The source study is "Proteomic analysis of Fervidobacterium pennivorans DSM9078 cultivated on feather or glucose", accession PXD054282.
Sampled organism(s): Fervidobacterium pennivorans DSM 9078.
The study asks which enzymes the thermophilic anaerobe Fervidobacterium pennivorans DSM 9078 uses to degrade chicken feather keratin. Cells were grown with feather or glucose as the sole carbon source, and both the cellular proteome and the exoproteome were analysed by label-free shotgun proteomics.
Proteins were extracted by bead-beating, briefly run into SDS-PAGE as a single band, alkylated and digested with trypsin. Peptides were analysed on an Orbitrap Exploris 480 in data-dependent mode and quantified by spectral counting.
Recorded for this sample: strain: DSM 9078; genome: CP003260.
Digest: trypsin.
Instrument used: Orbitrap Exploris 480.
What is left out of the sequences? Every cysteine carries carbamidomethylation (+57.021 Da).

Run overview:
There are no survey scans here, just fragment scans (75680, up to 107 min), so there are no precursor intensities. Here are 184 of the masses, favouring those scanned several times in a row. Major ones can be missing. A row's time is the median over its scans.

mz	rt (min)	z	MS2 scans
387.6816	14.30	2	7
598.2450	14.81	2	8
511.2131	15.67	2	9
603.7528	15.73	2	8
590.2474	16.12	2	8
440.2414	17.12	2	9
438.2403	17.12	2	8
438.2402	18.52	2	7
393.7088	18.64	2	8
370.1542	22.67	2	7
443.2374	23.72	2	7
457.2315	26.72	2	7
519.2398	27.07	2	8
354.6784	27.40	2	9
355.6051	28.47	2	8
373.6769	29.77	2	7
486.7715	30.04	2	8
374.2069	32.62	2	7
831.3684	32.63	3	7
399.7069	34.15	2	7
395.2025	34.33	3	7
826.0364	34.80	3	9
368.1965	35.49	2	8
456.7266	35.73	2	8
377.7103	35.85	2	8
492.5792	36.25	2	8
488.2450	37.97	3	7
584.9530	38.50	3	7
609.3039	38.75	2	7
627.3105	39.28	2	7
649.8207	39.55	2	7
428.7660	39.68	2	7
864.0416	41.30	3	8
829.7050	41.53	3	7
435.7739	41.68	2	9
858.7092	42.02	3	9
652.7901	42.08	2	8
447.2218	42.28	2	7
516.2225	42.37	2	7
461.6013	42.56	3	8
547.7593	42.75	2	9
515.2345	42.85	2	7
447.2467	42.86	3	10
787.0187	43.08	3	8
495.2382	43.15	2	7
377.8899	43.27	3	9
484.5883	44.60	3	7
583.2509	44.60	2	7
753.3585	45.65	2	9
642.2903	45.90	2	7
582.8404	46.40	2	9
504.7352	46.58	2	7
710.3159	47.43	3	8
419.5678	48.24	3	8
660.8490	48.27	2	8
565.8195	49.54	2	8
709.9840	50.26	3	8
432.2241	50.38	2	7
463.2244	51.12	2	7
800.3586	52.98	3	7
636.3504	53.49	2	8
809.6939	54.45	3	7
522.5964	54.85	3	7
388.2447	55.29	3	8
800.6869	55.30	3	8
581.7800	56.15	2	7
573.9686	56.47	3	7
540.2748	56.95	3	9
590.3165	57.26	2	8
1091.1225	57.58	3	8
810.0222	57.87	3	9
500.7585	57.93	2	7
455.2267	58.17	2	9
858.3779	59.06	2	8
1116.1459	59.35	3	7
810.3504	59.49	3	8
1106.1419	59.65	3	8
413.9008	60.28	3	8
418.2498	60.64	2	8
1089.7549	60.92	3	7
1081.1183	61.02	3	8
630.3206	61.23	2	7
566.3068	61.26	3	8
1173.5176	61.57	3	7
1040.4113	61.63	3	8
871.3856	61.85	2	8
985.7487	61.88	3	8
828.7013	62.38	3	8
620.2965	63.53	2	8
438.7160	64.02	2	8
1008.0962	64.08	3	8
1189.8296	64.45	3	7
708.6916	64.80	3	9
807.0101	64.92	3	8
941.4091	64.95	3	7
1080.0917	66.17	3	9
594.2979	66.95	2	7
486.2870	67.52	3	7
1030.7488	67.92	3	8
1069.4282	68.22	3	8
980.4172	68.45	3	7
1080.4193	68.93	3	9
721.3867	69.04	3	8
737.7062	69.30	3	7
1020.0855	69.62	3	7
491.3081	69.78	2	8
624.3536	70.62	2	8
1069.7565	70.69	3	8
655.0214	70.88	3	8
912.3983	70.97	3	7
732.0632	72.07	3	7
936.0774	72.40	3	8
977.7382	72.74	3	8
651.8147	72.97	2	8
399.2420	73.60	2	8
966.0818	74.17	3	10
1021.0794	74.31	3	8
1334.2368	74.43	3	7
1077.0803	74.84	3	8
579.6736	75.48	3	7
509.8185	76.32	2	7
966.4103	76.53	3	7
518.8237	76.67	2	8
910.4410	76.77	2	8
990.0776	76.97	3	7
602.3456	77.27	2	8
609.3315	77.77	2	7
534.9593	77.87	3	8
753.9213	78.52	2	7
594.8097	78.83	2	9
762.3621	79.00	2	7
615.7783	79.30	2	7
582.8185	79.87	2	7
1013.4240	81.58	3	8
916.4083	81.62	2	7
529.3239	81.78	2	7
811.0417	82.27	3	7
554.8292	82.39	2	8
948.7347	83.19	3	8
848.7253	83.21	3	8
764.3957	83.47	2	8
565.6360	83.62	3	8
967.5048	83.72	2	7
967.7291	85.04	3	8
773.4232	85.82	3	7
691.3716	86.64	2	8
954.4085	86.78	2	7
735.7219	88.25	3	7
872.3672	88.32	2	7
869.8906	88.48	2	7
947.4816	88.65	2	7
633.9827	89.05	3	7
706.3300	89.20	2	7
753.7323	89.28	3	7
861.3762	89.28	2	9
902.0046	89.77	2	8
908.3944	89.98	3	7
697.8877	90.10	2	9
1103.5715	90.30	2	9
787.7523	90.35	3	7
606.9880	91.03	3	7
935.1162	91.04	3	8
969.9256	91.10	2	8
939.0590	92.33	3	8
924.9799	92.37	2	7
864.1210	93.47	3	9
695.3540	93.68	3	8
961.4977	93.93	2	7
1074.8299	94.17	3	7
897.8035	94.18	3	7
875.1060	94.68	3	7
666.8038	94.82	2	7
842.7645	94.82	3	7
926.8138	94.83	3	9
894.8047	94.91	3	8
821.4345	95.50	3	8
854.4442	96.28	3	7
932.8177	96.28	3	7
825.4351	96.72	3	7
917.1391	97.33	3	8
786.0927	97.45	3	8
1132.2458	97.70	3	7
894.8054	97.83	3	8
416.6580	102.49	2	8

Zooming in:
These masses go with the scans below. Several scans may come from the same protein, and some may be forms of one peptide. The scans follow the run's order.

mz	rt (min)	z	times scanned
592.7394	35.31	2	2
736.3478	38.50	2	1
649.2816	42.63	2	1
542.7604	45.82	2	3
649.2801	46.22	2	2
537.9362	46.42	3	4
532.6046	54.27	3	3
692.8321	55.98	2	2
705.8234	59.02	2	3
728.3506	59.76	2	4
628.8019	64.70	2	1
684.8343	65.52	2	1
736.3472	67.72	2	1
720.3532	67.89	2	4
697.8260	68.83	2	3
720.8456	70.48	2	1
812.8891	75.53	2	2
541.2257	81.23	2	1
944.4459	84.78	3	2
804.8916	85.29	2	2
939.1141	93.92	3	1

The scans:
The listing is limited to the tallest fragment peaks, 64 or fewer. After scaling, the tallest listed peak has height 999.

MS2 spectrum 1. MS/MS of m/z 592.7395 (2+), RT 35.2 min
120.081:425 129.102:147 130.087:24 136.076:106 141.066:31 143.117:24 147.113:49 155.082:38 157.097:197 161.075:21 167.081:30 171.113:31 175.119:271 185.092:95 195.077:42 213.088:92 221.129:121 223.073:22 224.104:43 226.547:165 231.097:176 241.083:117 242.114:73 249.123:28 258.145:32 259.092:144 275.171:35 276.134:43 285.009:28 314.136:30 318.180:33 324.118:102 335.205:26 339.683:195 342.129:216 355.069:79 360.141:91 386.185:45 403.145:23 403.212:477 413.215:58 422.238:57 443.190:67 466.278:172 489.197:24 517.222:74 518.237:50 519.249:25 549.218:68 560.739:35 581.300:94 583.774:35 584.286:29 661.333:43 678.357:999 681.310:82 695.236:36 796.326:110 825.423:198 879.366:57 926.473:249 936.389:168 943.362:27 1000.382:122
Call: SPGM[Oxidation]DYDPMR, high, 99%
From: ABC-type dipeptide transport system, periplasmic component (Ferpe_1462, H9UDD8)
Peak assignments:
mz,ion
175.12,y1
403.21,y3
518.24,y4
681.31,y5
796.33,y6
943.36,y7
1000.38,y8
549.22,y9^2+
185.09,b2
242.11,b3
386.19,y3-NH3
879.37,y7-CH4SO
936.39,y8-CH4SO
517.22,y9-CH4SO^2+
167.08,b2-H2O
224.10,b3-H2O
157.10,a2
560.74,p-CH4SO^2+
695.24,internal-PGM[Oxidation]DYD
136.08,imm Y

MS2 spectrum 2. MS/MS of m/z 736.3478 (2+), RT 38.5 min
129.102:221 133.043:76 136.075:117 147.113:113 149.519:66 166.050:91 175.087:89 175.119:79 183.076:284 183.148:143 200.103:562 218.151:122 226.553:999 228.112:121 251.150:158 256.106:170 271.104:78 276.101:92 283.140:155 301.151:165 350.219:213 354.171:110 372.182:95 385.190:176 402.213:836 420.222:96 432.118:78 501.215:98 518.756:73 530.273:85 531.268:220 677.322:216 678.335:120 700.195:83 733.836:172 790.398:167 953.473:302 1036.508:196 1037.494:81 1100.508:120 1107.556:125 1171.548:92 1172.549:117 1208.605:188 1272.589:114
Call: AQTAM[Oxidation]YIEQW[Oxidation]AK, fairly high, 90%
From: ABC-type dipeptide transport system, periplasmic component (Ferpe_1462, H9UDD8)
Peak assignments:
mz,ion
147.11,y1
218.15,y2
420.22,y3
677.32,y5
790.40,y6
953.47,y7
1100.51,y8
1171.55,y9
1272.59,y10
200.10,b2
301.15,b3
372.18,b4
129.10,y1-H2O
402.21,y3-H2O
530.27,y4-H2O
1036.51,y8-CH4SO
183.08,b2-NH3
283.14,b3-H2O
354.17,b4-H2O
501.22,b5-H2O
136.08,imm Y
1172.55,y9 isotope

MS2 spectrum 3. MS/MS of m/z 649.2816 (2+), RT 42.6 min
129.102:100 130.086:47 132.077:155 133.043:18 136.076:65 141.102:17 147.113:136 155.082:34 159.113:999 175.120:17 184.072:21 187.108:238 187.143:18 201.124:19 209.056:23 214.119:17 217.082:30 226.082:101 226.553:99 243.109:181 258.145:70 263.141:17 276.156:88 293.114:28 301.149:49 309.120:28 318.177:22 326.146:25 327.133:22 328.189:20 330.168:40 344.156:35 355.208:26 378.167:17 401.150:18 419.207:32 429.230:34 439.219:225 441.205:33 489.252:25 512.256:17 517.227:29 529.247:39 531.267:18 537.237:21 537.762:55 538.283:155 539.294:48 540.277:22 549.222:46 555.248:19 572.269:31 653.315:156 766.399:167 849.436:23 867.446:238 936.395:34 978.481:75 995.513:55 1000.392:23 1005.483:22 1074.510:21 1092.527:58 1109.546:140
Call: LSPGMDYDPM[Oxidation]R, very low, 30%
From: ABC-type dipeptide transport system, periplasmic component (Ferpe_1462, H9UDD8), if the peptide is right
Peak assignments:
mz,ion
175.12,y1
419.21,y3
1000.39,y8
549.22,y9^2+
201.12,b2
355.21,y3-CH4SO
936.40,y8-CH4SO
517.23,y9-CH4SO^2+
136.08,imm Y

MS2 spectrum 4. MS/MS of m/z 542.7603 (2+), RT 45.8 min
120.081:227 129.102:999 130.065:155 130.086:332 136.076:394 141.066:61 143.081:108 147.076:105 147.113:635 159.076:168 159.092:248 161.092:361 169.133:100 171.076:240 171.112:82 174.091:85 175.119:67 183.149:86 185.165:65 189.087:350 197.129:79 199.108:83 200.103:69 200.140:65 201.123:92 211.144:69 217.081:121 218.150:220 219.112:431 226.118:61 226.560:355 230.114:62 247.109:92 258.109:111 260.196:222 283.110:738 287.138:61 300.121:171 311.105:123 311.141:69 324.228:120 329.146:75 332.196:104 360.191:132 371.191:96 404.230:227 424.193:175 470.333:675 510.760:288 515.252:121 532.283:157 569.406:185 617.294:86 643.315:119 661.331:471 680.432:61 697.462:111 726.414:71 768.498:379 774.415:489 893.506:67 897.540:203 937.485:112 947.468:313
Call: M[Oxidation]YIEQWAK, high, 99%
From: ABC-type dipeptide transport system, periplasmic component (Ferpe_1462, H9UDD8)
Peak assignments:
mz,ion
147.11,y1
218.15,y2
404.23,y3
532.28,y4
661.33,y5
774.42,y6
937.49,y7
311.11,b2
424.19,b3
129.10,y1-H2O
130.09,y1-NH3
200.14,y2-H2O
201.12,y2-NH3
643.32,y5-H2O
247.11,b2-CH4SO
360.19,b3-CH4SO
617.29,b5-CH4SO
283.11,a2
510.76,p-CH4SO^2+
371.19,internal-IEQ
136.08,imm Y
159.09,imm W

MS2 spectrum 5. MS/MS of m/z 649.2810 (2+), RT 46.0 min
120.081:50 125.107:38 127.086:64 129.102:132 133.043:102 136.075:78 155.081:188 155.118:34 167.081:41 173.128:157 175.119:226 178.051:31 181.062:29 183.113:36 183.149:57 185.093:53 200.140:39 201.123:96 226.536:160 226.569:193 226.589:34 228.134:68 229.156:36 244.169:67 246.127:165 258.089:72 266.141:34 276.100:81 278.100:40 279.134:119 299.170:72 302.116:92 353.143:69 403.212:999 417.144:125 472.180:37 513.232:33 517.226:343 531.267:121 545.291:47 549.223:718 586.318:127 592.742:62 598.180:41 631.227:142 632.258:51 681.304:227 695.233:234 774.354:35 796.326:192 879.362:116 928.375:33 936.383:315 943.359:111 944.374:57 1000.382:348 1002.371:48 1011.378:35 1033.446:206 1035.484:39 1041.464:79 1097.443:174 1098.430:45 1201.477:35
Compared with scan 1, the neutral mass is about 113.08 Da heavier. The peaks in common include scan 1's y1, y3, y5, y6, y7, y8 and y9^2+.
Call: LSPGM[Oxidation]DYDPMR, high, 99%
From: ABC-type dipeptide transport system, periplasmic component (Ferpe_1462, H9UDD8)
Peak assignments:
mz,ion
175.12,y1
403.21,y3
681.30,y5
796.33,y6
943.36,y7
472.18,y7^2+
1000.38,y8
1097.44,y9
549.22,y9^2+
592.74,y10^2+
201.12,b2
879.36,y7-CH4SO
936.38,y8-CH4SO
1033.45,y9-CH4SO
517.23,y9-CH4SO^2+
183.11,b2-H2O
173.13,a2
127.09,internal-PG-CO
155.08,internal-PG
167.08,internal-SP-H2O
185.09,internal-SP
302.12,internal-PGM[Oxidation]
417.14,internal-PGM[Oxidation]D
695.23,internal-PGM[Oxidation]DYD
136.08,imm Y

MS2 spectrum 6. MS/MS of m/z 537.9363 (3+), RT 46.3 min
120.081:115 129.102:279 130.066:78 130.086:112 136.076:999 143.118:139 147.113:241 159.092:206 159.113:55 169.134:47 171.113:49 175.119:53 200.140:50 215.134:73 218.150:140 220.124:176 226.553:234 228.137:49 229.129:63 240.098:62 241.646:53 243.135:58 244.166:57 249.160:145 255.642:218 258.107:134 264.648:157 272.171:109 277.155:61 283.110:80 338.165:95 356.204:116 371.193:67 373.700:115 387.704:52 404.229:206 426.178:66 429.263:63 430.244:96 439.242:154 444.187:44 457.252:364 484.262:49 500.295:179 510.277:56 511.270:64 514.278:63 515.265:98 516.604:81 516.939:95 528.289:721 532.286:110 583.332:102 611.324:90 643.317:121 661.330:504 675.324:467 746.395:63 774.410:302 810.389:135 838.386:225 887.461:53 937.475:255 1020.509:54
Relative to scan 4, this peptide measures about 527.28 Da heavier. The peaks in common include that scan's y1, y2, y3, y4, y5, y6 and y7. Shifted by that mass: scan 4's b2 to 838.39 (b7 here).
Call: RAQTAM[Oxidation]YIEQWAK, high, 99%
From: ABC-type dipeptide transport system, periplasmic component (Ferpe_1462, H9UDD8)
Peak assignments:
mz,ion
147.11,y1
218.15,y2
404.23,y3
532.29,y4
661.33,y5
774.41,y6
937.48,y7
356.20,b3
457.25,b4
229.13,b4^2+
528.29,b5
264.65,b5^2+
675.32,b6
338.17,b6^2+
838.39,b7
129.10,y1-H2O
130.09,y1-NH3
200.14,y2-H2O
514.28,y4-H2O
515.27,y4-NH3
643.32,y5-H2O
1020.51,y8-CH4SO
439.24,b4-H2O
220.12,b4-H2O^2+
510.28,b5-H2O
255.64,b5-H2O^2+
611.32,b6-CH4SO
500.30,a5
810.39,a7
516.60,p-CH4SO^3+
240.10,internal-EQ-H2O
243.14,internal-IE
249.16,internal-YI-CO
258.11,internal-EQ
277.16,internal-YI
371.19,internal-IEQ
426.18,internal-EQW-H2O
444.19,internal-EQW
136.08,imm Y
159.09,imm W
516.94,p-CH4SO^3+ isotope

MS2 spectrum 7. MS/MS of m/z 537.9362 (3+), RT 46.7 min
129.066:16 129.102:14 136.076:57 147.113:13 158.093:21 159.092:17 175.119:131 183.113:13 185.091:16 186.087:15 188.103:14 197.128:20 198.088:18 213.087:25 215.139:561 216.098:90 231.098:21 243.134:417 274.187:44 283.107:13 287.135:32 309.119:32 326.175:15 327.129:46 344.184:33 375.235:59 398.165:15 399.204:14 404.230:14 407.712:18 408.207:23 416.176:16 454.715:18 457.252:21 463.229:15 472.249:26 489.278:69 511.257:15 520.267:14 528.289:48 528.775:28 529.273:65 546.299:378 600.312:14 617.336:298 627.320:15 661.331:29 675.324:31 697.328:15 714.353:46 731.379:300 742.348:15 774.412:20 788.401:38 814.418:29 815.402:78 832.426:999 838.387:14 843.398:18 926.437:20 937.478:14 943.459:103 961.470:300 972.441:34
Same precursor as scan 6 and at about the same time. Shared peaks include scan 6's b5, b6, b7, y1, y3, y5, y6 and y7.
Call: RAQTAM[Oxidation]YIEQWAK, fairly high, 90%
From: ABC-type dipeptide transport system, periplasmic component (Ferpe_1462, H9UDD8)
Peak assignments:
mz,ion
147.11,y1
404.23,y3
661.33,y5
774.41,y6
937.48,y7
457.25,b4
528.29,b5
675.32,b6
838.39,b7
129.10,y1-H2O
511.26,b5-NH3
136.08,imm Y
159.09,imm W

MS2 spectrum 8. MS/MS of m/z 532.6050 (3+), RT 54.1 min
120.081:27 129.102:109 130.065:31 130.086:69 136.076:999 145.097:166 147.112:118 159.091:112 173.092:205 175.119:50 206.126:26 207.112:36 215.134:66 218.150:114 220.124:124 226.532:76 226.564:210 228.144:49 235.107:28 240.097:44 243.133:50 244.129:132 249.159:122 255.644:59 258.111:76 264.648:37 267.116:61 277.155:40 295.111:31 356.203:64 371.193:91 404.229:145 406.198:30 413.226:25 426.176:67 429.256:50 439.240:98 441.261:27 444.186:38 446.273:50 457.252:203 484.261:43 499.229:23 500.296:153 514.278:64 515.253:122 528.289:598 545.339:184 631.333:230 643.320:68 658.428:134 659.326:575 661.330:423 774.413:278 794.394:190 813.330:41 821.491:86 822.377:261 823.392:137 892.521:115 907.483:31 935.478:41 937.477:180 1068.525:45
Against scan 7, the neutral mass is about 15.99 Da lighter. The peaks in common include scan 7's b4, b5, y1, y3, y5, y6 and y7. Shifted by that mass: that scan's b6 to 659.33.
Call: RAQTAMYIEQWAK, high, 99%
From: ABC-type dipeptide transport system, periplasmic component (Ferpe_1462, H9UDD8)
Peak assignments:
mz,ion
147.11,y1
218.15,y2
404.23,y3
661.33,y5
774.41,y6
937.48,y7
1068.53,y8
228.14,b2
356.20,b3
457.25,b4
528.29,b5
264.65,b5^2+
659.33,b6
935.48,b8
129.10,y1-H2O
130.09,y1-NH3
514.28,y4-H2O
643.32,y5-H2O
439.24,b4-H2O
220.12,b4-H2O^2+
255.64,b5-H2O^2+
429.26,a4
500.30,a5
631.33,a6
907.48,a8
145.10,internal-TA-CO
173.09,internal-TA
240.10,internal-EQ-H2O
243.13,internal-IE
249.16,internal-YI-CO
258.11,internal-EQ
267.12,internal-MY-CO
277.16,internal-YI
295.11,internal-MY
371.19,internal-IEQ
406.20,internal-YIE
426.18,internal-EQW-H2O
444.19,internal-EQW
136.08,imm Y
159.09,imm W

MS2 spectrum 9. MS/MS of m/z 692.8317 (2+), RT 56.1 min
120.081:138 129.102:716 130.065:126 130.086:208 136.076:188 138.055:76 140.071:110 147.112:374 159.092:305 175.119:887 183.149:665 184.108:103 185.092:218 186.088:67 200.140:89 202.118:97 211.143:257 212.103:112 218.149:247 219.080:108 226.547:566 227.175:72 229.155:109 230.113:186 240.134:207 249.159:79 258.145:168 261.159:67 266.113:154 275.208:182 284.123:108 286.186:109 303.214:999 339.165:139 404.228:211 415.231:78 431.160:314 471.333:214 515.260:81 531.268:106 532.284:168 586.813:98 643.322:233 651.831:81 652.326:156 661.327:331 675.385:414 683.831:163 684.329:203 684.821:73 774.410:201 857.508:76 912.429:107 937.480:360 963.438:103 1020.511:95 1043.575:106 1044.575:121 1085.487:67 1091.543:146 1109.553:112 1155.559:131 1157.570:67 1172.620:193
Compared with scan 7, the neutral mass is about 227.14 Da lighter. Recurring here: scan 7's y1, y3, y5, y6 and y7. Moved by the same mass: that scan's b4 to 230.11 (b2 here).
Call: QTAM[Oxidation]YIEQWAK, high, 99%
From: ABC-type dipeptide transport system, periplasmic component (Ferpe_1462, H9UDD8)
Peak assignments:
mz,ion
147.11,y1
218.15,y2
404.23,y3
532.28,y4
661.33,y5
774.41,y6
937.48,y7
1155.56,y9
230.11,b2
129.10,y1-H2O
130.09,y1-NH3
200.14,y2-H2O
515.26,y4-NH3
643.32,y5-H2O
1020.51,y8-CH4SO
1091.54,y9-CH4SO
212.10,b2-H2O
284.12,b3-NH3
431.16,b4-NH3
202.12,a2
683.83,p-H2O^2+
136.08,imm Y
159.09,imm W
684.33,p-H2O^2+ isotope

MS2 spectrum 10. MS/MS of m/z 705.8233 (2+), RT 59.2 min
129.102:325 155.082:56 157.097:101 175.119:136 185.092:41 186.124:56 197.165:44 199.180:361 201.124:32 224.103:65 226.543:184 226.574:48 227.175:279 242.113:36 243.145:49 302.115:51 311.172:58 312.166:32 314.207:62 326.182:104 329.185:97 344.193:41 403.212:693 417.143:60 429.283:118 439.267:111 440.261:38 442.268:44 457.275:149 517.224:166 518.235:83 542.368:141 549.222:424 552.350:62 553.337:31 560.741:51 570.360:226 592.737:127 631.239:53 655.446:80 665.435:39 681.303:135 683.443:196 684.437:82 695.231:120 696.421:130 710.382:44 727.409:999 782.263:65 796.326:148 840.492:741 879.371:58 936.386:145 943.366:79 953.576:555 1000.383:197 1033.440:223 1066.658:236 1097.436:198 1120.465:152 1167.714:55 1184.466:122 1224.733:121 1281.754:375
Compared with scan 5, the neutral mass is about 113.08 Da heavier. The peaks in common include scan 5's y3, y5, y6, y7, y8, y9, y9^2+ and y10^2+. Shifted by that mass: that scan's b2 to 314.21 (b3 here).
Call: LLSPGM[Oxidation]DYDPMR, high, 99%
From: ABC-type dipeptide transport system, periplasmic component (Ferpe_1462, H9UDD8)
Peak assignments:
mz,ion
175.12,y1
403.21,y3
518.24,y4
681.30,y5
796.33,y6
943.37,y7
1000.38,y8
1097.44,y9
549.22,y9^2+
1184.47,y10
592.74,y10^2+
227.18,b2
314.21,b3
879.37,y7-CH4SO
936.39,y8-CH4SO
1033.44,y9-CH4SO
517.22,y9-CH4SO^2+
1120.47,y10-CH4SO
560.74,y10-CH4SO^2+
199.18,a2
224.10,internal-SPG-H2O
242.11,internal-SPG
302.12,internal-PGM[Oxidation]
417.14,internal-PGM[Oxidation]D
695.23,internal-PGM[Oxidation]DYD

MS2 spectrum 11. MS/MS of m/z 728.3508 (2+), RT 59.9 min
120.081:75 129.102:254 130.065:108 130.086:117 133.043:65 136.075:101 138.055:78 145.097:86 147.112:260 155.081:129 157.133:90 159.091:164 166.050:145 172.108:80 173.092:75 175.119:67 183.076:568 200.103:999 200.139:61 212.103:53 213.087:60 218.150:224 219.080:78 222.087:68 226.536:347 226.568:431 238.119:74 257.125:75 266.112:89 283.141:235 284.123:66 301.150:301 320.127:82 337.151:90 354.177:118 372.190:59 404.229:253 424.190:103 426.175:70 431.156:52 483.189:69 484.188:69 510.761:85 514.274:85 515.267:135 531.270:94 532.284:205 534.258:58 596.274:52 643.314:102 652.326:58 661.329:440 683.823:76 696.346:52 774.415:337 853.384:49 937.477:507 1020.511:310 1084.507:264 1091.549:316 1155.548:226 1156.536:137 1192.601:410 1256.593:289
Compared with scan 2, this peptide measures about 15.99 Da lighter. Shared peaks include scan 2's b2, b3, b4, y1 and y2. Moved by the same mass: that scan's y3 to 404.23, y5 to 661.33, y6 to 774.42, y7 to 937.48, y8 to 1084.51.
Call: AQTAM[Oxidation]YIEQWAK, high, 99%
From: ABC-type dipeptide transport system, periplasmic component (Ferpe_1462, H9UDD8)
Peak assignments:
mz,ion
147.11,y1
218.15,y2
404.23,y3
532.28,y4
661.33,y5
774.42,y6
937.48,y7
1084.51,y8
1155.55,y9
1256.59,y10
200.10,b2
301.15,b3
372.19,b4
129.10,y1-H2O
130.09,y1-NH3
200.14,y2-H2O
514.27,y4-H2O
643.31,y5-H2O
1020.51,y8-CH4SO
1091.55,y9-CH4SO
1192.60,y10-CH4SO
683.82,y11-H2O^2+
183.08,b2-NH3
283.14,b3-H2O
284.12,b3-NH3
354.18,b4-H2O
172.11,a2
696.35,p-CH4SO^2+
145.10,internal-TA-CO
155.08,internal-TA-H2O
173.09,internal-TA
219.08,internal-AM[Oxidation]
320.13,internal-TAM[Oxidation]
424.19,internal-M[Oxidation]YI
483.19,internal-TAM[Oxidation]Y
534.26,internal-YIEQ
136.08,imm Y
159.09,imm W

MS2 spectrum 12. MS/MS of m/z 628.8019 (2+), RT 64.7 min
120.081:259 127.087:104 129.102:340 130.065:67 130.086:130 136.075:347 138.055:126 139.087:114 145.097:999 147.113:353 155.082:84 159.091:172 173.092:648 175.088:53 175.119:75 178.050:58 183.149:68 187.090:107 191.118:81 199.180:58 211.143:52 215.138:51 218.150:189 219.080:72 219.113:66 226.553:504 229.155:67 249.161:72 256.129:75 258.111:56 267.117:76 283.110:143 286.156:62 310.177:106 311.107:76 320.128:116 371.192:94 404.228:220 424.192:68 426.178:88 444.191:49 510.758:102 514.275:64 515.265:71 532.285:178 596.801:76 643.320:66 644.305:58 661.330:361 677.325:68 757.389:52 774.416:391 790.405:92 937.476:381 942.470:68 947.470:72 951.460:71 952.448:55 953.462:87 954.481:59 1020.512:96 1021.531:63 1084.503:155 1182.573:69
Against scan 9, this peptide measures about 128.06 Da lighter. The peaks in common include that scan's y1, y2, y3, y4, y5, y6 and y7.
Call: TAM[Oxidation]YIEQWAK, high, 99%
From: ABC-type dipeptide transport system, periplasmic component (Ferpe_1462, H9UDD8)
Peak assignments:
mz,ion
147.11,y1
218.15,y2
404.23,y3
532.29,y4
661.33,y5
774.42,y6
937.48,y7
1084.50,y8
173.09,b2
320.13,b3
129.10,y1-H2O
130.09,y1-NH3
514.28,y4-H2O
515.27,y4-NH3
643.32,y5-H2O
644.31,y5-NH3
757.39,y6-NH3
1020.51,y8-CH4SO
155.08,b2-H2O
256.13,b3-CH4SO
145.10,a2
596.80,p-CH4SO^2+
219.08,internal-AM[Oxidation]
283.11,internal-M[Oxidation]Y-CO
311.11,internal-M[Oxidation]Y
371.19,internal-IEQ
424.19,internal-M[Oxidation]YI
136.08,imm Y
159.09,imm W

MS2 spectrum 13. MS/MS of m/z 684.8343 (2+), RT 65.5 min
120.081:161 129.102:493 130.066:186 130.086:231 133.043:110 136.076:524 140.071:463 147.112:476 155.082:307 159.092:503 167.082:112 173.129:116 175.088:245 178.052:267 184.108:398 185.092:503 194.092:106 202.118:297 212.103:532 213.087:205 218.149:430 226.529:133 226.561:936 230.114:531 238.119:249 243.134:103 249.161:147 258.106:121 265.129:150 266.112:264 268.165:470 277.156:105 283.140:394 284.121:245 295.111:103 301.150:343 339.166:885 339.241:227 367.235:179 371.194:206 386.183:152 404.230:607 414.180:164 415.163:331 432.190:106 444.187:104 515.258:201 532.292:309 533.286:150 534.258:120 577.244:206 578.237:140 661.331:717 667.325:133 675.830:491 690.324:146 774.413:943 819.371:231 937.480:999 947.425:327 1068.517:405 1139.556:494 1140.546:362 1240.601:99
Against scan 9, this peptide measures about 15.99 Da lighter. Recurring here: scan 9's b2, y1, y2, y3, y4, y5, y6 and y7. Shifted by that mass: that scan's y9 to 1139.56.
Call: QTAMYIEQWAK, high, 99%
From: ABC-type dipeptide transport system, periplasmic component (Ferpe_1462, H9UDD8)
Peak assignments:
mz,ion
147.11,y1
218.15,y2
404.23,y3
532.29,y4
661.33,y5
774.41,y6
937.48,y7
1068.52,y8
1139.56,y9
1240.60,y10
230.11,b2
301.15,b3
432.19,b4
129.10,y1-H2O
130.09,y1-NH3
515.26,y4-NH3
212.10,b2-H2O
213.09,b2-NH3
283.14,b3-H2O
284.12,b3-NH3
414.18,b4-H2O
415.16,b4-NH3
577.24,b5-H2O
690.32,b6-H2O
819.37,b7-H2O
947.43,b8-H2O
202.12,a2
675.83,p-H2O^2+
243.13,internal-IE
249.16,internal-YI-CO
258.11,internal-EQ
277.16,internal-YI
295.11,internal-MY
371.19,internal-IEQ
386.18,internal-QWA
444.19,internal-EQW
534.26,internal-YIEQ
136.08,imm Y
159.09,imm W

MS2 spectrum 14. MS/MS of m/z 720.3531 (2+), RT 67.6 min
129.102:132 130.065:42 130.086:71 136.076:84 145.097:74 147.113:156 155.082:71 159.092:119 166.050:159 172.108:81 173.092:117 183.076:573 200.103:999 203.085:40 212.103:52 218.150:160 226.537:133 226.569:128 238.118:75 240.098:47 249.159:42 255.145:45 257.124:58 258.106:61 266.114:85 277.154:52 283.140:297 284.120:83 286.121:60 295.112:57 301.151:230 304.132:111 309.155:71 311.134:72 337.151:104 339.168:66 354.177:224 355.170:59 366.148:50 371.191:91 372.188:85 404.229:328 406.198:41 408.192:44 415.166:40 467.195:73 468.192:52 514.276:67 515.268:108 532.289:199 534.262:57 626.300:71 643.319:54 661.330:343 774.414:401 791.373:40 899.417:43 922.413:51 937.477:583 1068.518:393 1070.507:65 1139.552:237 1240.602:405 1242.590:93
Against scan 11, the neutral mass is about 16.00 Da lighter. The peaks in common include scan 11's b4, y1, y2, y3, y4, y5, y6 and y7. Shifted by that mass: that scan's y8 to 1068.52, y9 to 1139.55, y10 to 1240.60.
Call: AQTAMYIEQWAK, high, 99%
From: ABC-type dipeptide transport system, periplasmic component (Ferpe_1462, H9UDD8)
Peak assignments:
mz,ion
147.11,y1
218.15,y2
404.23,y3
532.29,y4
661.33,y5
774.41,y6
937.48,y7
1068.52,y8
1139.55,y9
1240.60,y10
200.10,b2
301.15,b3
372.19,b4
129.10,y1-H2O
130.09,y1-NH3
514.28,y4-H2O
643.32,y5-H2O
183.08,b2-NH3
283.14,b3-H2O
284.12,b3-NH3
354.18,b4-H2O
172.11,a2
145.10,internal-TA-CO
155.08,internal-TA-H2O
173.09,internal-TA
203.09,internal-AM
240.10,internal-EQ-H2O
249.16,internal-YI-CO
258.11,internal-EQ
277.15,internal-YI
286.12,internal-TAM-H2O
295.11,internal-MY
304.13,internal-TAM
366.15,internal-AMY
371.19,internal-IEQ
406.20,internal-YIE
408.19,internal-MYI
467.20,internal-TAMY
136.08,imm Y
159.09,imm W

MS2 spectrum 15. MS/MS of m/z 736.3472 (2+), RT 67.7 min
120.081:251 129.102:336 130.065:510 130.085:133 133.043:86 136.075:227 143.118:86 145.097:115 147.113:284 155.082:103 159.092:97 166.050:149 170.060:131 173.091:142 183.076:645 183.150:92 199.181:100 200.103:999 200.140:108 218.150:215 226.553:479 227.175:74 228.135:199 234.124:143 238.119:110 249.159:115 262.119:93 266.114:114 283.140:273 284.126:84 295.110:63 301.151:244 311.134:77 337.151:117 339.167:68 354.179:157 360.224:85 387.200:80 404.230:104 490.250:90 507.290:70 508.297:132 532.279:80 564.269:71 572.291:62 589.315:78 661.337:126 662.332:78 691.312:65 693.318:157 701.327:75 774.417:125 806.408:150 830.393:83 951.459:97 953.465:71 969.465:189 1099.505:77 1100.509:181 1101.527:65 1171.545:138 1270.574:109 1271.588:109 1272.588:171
Call: not identified

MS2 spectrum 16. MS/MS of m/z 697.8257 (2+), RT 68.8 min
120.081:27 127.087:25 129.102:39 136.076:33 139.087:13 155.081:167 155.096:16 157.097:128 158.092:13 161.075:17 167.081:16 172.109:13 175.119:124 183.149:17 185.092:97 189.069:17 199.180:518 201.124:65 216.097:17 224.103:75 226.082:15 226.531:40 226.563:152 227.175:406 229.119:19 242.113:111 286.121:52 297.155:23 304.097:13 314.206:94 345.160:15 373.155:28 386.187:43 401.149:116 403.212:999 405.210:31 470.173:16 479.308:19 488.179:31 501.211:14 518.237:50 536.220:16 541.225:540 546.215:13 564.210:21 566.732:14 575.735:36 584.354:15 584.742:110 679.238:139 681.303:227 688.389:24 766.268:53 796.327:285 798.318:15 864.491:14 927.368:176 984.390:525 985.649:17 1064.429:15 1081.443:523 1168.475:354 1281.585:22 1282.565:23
Against scan 10, the neutral mass is about 16.00 Da lighter. The peaks in common include that scan's b2, b3, y1, y3, y4, y5 and y6. Shifted by that mass, divided by the ion's charge: that scan's y7 to 927.37, y8 to 984.39, y9 to 1081.44, y9^2+ to 541.23, y10 to 1168.48.
Call: LLSPGMDYDPMR, high, 99%
From: ABC-type dipeptide transport system, periplasmic component (Ferpe_1462, H9UDD8)
Peak assignments:
mz,ion
175.12,y1
403.21,y3
518.24,y4
681.30,y5
796.33,y6
927.37,y7
984.39,y8
1081.44,y9
541.23,y9^2+
1168.48,y10
584.74,y10^2+
227.18,b2
314.21,b3
158.09,y1-NH3
386.19,y3-NH3
501.21,y4-NH3
575.74,y10-H2O^2+
199.18,a2
127.09,internal-PG-CO
155.08,internal-PG
157.10,internal-SP-CO
161.08,internal-GM-CO
167.08,internal-SP-H2O
185.09,internal-SP
189.07,internal-GM
201.12,internal-LS
224.10,internal-SPG-H2O
242.11,internal-SPG
286.12,internal-PGM
304.10,internal-GMD
373.16,internal-SPGM
401.15,internal-PGMD
564.21,internal-PGMDY
679.24,internal-PGMDYD
136.08,imm Y

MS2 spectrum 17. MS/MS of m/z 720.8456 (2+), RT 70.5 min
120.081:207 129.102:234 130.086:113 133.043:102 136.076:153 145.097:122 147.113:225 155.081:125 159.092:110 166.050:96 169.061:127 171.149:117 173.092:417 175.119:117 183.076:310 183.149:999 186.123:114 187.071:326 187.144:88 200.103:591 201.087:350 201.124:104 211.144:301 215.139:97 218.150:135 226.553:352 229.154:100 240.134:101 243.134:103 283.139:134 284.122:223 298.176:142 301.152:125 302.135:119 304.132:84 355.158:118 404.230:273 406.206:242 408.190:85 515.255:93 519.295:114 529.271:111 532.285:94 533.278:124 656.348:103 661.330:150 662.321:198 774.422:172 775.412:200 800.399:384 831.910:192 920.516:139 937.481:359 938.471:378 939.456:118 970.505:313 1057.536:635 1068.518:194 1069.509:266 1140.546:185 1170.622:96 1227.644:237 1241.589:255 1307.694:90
Compared with scan 14, this peptide measures about 0.98 Da heavier. Recurring here: scan 14's b2, b3, y1, y2 and y3. Moved by the same mass: scan 14's y4 to 533.28, y5 to 662.32, y6 to 775.41, y7 to 938.47, y8 to 1069.51.
Call: AQTAMYIEQ[Deamidated]WAK, fairly high, 85%
From: ABC-type dipeptide transport system, periplasmic component (Ferpe_1462, H9UDD8)
Peak assignments:
mz,ion
147.11,y1
218.15,y2
404.23,y3
533.28,y4
662.32,y5
775.41,y6
938.47,y7
1069.51,y8
1140.55,y9
1241.59,y10
200.10,b2
301.15,b3
129.10,y1-H2O
130.09,y1-NH3
201.12,y2-NH3
183.08,b2-NH3
283.14,b3-H2O
284.12,b3-NH3
355.16,b4-NH3
304.13,internal-TAM
136.08,imm Y
159.09,imm W

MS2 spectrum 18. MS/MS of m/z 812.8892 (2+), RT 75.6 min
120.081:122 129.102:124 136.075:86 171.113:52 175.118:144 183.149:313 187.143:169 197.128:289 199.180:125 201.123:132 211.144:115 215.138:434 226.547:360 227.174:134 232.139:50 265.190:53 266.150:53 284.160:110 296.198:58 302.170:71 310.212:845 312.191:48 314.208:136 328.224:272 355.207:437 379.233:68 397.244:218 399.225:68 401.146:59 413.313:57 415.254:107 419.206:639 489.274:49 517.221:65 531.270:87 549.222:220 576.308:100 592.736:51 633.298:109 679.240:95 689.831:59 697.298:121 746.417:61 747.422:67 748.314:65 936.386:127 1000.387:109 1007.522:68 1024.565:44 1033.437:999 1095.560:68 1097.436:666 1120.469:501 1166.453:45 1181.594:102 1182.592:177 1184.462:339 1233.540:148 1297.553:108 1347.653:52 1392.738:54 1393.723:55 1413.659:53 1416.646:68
Compared with scan 10, the neutral mass is about 214.13 Da heavier. Shared peaks include that scan's y1, y8, y9, y9^2+, y10 and y10^2+.
Call: LTLLSPGMDYDPM[Oxidation]R, high, 98%
From: ABC-type dipeptide transport system, periplasmic component (Ferpe_1462, H9UDD8)
Peak assignments:
mz,ion
175.12,y1
419.21,y3
697.30,y5
1000.39,y8
1097.44,y9
549.22,y9^2+
1184.46,y10
592.74,y10^2+
1297.55,y11
215.14,b2
328.22,b3
355.21,y3-CH4SO
633.30,y5-CH4SO
936.39,y8-CH4SO
1033.44,y9-CH4SO
517.22,y9-CH4SO^2+
1120.47,y10-CH4SO
1166.45,y10-H2O
197.13,b2-H2O
310.21,b3-H2O
187.14,a2
199.18,internal-LL-CO
201.12,internal-LS
227.17,internal-LL
296.20,internal-LLS-H2O
314.21,internal-LLS
401.15,internal-PGMD
415.25,internal-TLLS
679.24,internal-PGMDYD
136.08,imm Y

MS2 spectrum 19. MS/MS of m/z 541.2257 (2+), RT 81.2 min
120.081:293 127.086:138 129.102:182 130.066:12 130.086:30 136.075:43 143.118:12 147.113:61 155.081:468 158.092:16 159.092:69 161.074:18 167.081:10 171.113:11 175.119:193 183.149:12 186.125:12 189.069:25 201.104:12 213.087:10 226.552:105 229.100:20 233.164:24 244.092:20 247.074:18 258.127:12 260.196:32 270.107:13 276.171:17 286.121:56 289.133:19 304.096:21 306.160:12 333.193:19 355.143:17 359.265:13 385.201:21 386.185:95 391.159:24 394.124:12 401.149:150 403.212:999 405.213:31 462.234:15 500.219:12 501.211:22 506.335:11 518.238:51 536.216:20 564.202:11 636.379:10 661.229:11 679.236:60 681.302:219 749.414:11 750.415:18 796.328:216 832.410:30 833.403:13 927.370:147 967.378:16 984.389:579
Compared with scan 16, this peptide measures about 313.20 Da lighter. The peaks in common include that scan's y1, y3, y4, y5, y6, y7 and y8.
Call: PGMDYDPMR, high, 99%
From: ABC-type dipeptide transport system, periplasmic component (Ferpe_1462, H9UDD8)
Peak assignments:
mz,ion
175.12,y1
306.16,y2
403.21,y3
518.24,y4
681.30,y5
796.33,y6
927.37,y7
984.39,y8
155.08,b2
286.12,b3
401.15,b4
679.24,b6
158.09,y1-NH3
289.13,y2-NH3
385.20,y3-H2O
386.19,y3-NH3
501.21,y4-NH3
661.23,b6-H2O
127.09,a2
258.13,a3
161.07,internal-GM-CO
189.07,internal-GM
201.10,internal-PM-CO
213.09,internal-DP
229.10,internal-PM
247.07,internal-MD
304.10,internal-GMD
394.12,internal-DYD
136.08,imm Y

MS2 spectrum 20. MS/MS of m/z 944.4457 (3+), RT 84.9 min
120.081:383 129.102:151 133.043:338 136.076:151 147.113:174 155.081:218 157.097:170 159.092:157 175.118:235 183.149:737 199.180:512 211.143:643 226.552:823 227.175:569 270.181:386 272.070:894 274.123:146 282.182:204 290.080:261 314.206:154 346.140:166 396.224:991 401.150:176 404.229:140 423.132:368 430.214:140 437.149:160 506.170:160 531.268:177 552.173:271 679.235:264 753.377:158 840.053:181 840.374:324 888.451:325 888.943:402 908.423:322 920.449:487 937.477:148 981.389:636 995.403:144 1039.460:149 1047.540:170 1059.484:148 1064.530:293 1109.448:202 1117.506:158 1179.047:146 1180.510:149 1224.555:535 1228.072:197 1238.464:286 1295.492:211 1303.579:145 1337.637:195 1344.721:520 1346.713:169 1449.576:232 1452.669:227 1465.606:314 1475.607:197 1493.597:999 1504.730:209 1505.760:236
Compared with scan 6, this peptide measures about 1219.53 Da heavier. Recurring here: scan 6's y1, y3 and y7.
Call: LLSPGMDYDPMRAQTAM[Oxidation]YIEQWAK, medium, 65%; LLSPGMDYDPM[Oxidation]RAQTAMYIEQWAK, very low, 20%
From: ABC-type dipeptide transport system, periplasmic component (Ferpe_1462, H9UDD8)
Peak assignments for the leading candidate:
mz,ion
147.11,y1
404.23,y3
937.48,y7
920.45,y15^2+
1059.48,y17^2+
227.18,b2
314.21,b3
129.10,y1-H2O
888.45,y15-CH4SO^2+
199.18,a2
136.08,imm Y
159.09,imm W

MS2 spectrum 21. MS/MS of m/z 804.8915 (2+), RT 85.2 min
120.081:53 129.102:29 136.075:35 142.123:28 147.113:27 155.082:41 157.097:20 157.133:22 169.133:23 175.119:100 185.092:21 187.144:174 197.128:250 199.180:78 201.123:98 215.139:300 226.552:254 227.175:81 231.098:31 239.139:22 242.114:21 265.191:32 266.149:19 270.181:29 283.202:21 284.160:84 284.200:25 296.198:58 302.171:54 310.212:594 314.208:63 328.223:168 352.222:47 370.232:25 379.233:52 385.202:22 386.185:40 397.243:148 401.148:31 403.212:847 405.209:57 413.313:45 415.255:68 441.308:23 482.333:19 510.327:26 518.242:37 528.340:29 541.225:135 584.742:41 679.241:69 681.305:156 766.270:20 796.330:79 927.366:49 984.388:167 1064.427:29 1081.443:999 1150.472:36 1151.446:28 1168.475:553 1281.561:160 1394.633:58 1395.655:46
Compared with scan 18, the neutral mass is about 16.00 Da lighter. Shared peaks include that scan's b2, b3 and y1. Shifted by that mass, divided by the ion's charge: scan 18's y3 to 403.21, y5 to 681.31, y8 to 984.39, y9 to 1081.44, y9^2+ to 541.23.
Call: LTLLSPGMDYDPMR, high, 99%
From: ABC-type dipeptide transport system, periplasmic component (Ferpe_1462, H9UDD8)
Peak assignments:
mz,ion
175.12,y1
403.21,y3
518.24,y4
681.31,y5
796.33,y6
927.37,y7
984.39,y8
1081.44,y9
541.23,y9^2+
1168.48,y10
584.74,y10^2+
1281.56,y11
1394.63,y12
215.14,b2
328.22,b3
441.31,b4
528.34,b5
385.20,y3-H2O
386.19,y3-NH3
1150.47,y10-H2O
1151.45,y10-NH3
197.13,b2-H2O
310.21,b3-H2O
510.33,b5-H2O
187.14,a2
413.31,a4
155.08,internal-PG
157.10,internal-SP-CO
185.09,internal-SP
199.18,internal-LL-CO
201.12,internal-LS
227.18,internal-LL
242.11,internal-SPG
296.20,internal-LLS-H2O
314.21,internal-LLS
401.15,internal-PGMD
415.26,internal-TLLS
679.24,internal-PGMDYD
136.08,imm Y

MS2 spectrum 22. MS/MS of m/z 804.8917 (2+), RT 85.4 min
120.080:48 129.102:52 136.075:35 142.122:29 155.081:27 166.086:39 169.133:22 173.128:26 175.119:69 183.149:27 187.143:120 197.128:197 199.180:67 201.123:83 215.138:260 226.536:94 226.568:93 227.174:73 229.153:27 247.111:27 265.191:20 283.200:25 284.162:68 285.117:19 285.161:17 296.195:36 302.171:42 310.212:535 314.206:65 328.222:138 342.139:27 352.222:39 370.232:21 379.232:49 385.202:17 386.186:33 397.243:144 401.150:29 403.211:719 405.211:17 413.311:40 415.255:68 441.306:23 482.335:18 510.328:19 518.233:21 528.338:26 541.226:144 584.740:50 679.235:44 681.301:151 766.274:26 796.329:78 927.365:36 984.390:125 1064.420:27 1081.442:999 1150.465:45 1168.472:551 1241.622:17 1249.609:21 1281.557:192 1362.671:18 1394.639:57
The same precursor as scan 21 and at about the same time. Shared peaks include scan 21's y7, y8, y9, y9^2+, y10, y10^2+, y11 and y12.
Call: LTLLSPGMDYDPMR, high, 99%
From: ABC-type dipeptide transport system, periplasmic component (Ferpe_1462, H9UDD8)
Peak assignments:
mz,ion
175.12,y1
403.21,y3
518.23,y4
681.30,y5
796.33,y6
927.37,y7
984.39,y8
1081.44,y9
541.23,y9^2+
1168.47,y10
584.74,y10^2+
1281.56,y11
1394.64,y12
215.14,b2
328.22,b3
441.31,b4
528.34,b5
385.20,y3-H2O
386.19,y3-NH3
1064.42,y9-NH3
1150.47,y10-H2O
197.13,b2-H2O
310.21,b3-H2O
510.33,b5-H2O
187.14,a2
413.31,a4
155.08,internal-PG
173.13,internal-LS-CO
199.18,internal-LL-CO
201.12,internal-LS
227.17,internal-LL
296.20,internal-LLS-H2O
314.21,internal-LLS
401.15,internal-PGMD
415.26,internal-TLLS
679.24,internal-PGMDYD
136.08,imm Y

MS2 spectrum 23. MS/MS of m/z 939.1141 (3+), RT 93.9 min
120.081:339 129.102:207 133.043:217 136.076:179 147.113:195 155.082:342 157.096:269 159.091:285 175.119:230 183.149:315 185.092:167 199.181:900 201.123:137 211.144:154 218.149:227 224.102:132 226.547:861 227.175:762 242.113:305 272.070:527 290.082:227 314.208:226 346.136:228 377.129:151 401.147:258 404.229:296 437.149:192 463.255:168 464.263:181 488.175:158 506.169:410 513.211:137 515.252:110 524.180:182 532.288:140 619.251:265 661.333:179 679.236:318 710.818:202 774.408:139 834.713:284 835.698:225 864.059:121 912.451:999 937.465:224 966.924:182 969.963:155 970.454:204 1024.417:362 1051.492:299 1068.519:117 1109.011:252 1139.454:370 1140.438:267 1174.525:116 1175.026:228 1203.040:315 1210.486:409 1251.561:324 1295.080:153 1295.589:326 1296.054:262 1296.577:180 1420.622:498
Against scan 8, this peptide measures about 1219.53 Da heavier. The peaks in common include scan 8's y1, y2, y3, y5, y6 and y8.
Call: LLSPGMDYDPMRAQTAMYIEQWAK, high, 99%
From: ABC-type dipeptide transport system, periplasmic component (Ferpe_1462, H9UDD8)
Peak assignments:
mz,ion
147.11,y1
218.15,y2
404.23,y3
532.29,y4
661.33,y5
774.41,y6
1068.52,y8
912.45,y15^2+
969.96,y16^2+
1051.49,y17^2+
1109.01,y18^2+
1174.53,y19^2+
1203.04,y20^2+
1251.56,y21^2+
834.71,y21^3+
1295.08,y22^2+
227.18,b2
314.21,b3
129.10,y1-H2O
201.12,y2-NH3
199.18,a2
224.10,internal-SPG-H2O
242.11,internal-SPG
401.15,internal-PGMD
679.24,internal-PGMDYD
136.08,imm Y
159.09,imm W
1175.03,y19^2+ isotope
1295.59,y22^2+ isotope

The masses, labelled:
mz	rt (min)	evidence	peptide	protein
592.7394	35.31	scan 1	SPGM[Oxidation]DYDPMR	ABC-type dipeptide transport system, periplasmic component (H9UDD8)
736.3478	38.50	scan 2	AQTAM[Oxidation]YIEQW[Oxidation]AK	ABC-type dipeptide transport system, periplasmic component (H9UDD8)
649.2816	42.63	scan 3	LSPGMDYDPM[Oxidation]R (only a guess)	ABC-type dipeptide transport system, periplasmic component (H9UDD8), if the peptide is right
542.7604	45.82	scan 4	M[Oxidation]YIEQWAK	ABC-type dipeptide transport system, periplasmic component (H9UDD8)
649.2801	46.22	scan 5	LSPGM[Oxidation]DYDPMR	ABC-type dipeptide transport system, periplasmic component (H9UDD8)
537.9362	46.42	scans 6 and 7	RAQTAM[Oxidation]YIEQWAK	ABC-type dipeptide transport system, periplasmic component (H9UDD8)
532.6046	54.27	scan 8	RAQTAMYIEQWAK	ABC-type dipeptide transport system, periplasmic component (H9UDD8)
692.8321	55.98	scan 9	QTAM[Oxidation]YIEQWAK	ABC-type dipeptide transport system, periplasmic component (H9UDD8)
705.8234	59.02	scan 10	LLSPGM[Oxidation]DYDPMR	ABC-type dipeptide transport system, periplasmic component (H9UDD8)
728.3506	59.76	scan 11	AQTAM[Oxidation]YIEQWAK	ABC-type dipeptide transport system, periplasmic component (H9UDD8)
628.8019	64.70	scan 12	TAM[Oxidation]YIEQWAK	ABC-type dipeptide transport system, periplasmic component (H9UDD8)
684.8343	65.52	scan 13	QTAMYIEQWAK	ABC-type dipeptide transport system, periplasmic component (H9UDD8)
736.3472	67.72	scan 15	unknown	-
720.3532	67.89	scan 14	AQTAMYIEQWAK	ABC-type dipeptide transport system, periplasmic component (H9UDD8)
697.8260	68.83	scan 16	LLSPGMDYDPMR	ABC-type dipeptide transport system, periplasmic component (H9UDD8)
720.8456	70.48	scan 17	AQTAMYIEQ[Deamidated]WAK	ABC-type dipeptide transport system, periplasmic component (H9UDD8)
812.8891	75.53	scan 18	LTLLSPGMDYDPM[Oxidation]R	ABC-type dipeptide transport system, periplasmic component (H9UDD8)
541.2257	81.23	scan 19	PGMDYDPMR	ABC-type dipeptide transport system, periplasmic component (H9UDD8)
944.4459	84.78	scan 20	LLSPGMDYDPMRAQTAM[Oxidation]YIEQWAK (site uncertain)	ABC-type dipeptide transport system, periplasmic component (H9UDD8)
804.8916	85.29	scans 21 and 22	LTLLSPGMDYDPMR	ABC-type dipeptide transport system, periplasmic component (H9UDD8)
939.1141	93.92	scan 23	LLSPGMDYDPMRAQTAMYIEQWAK	ABC-type dipeptide transport system, periplasmic component (H9UDD8)

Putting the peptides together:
- Scans 1, 2, 4, 5, 6, 7, 8, 9, 10, 11, 12, 13, 14, 16, 17, 18, 19, 20, 21, 22 and 23: 11 peptides of ABC-type dipeptide transport system, periplasmic component (Ferpe_1462, H9UDD8). These scans cover residues 439-464 of its 604 residues. Scan 3 may belong here too.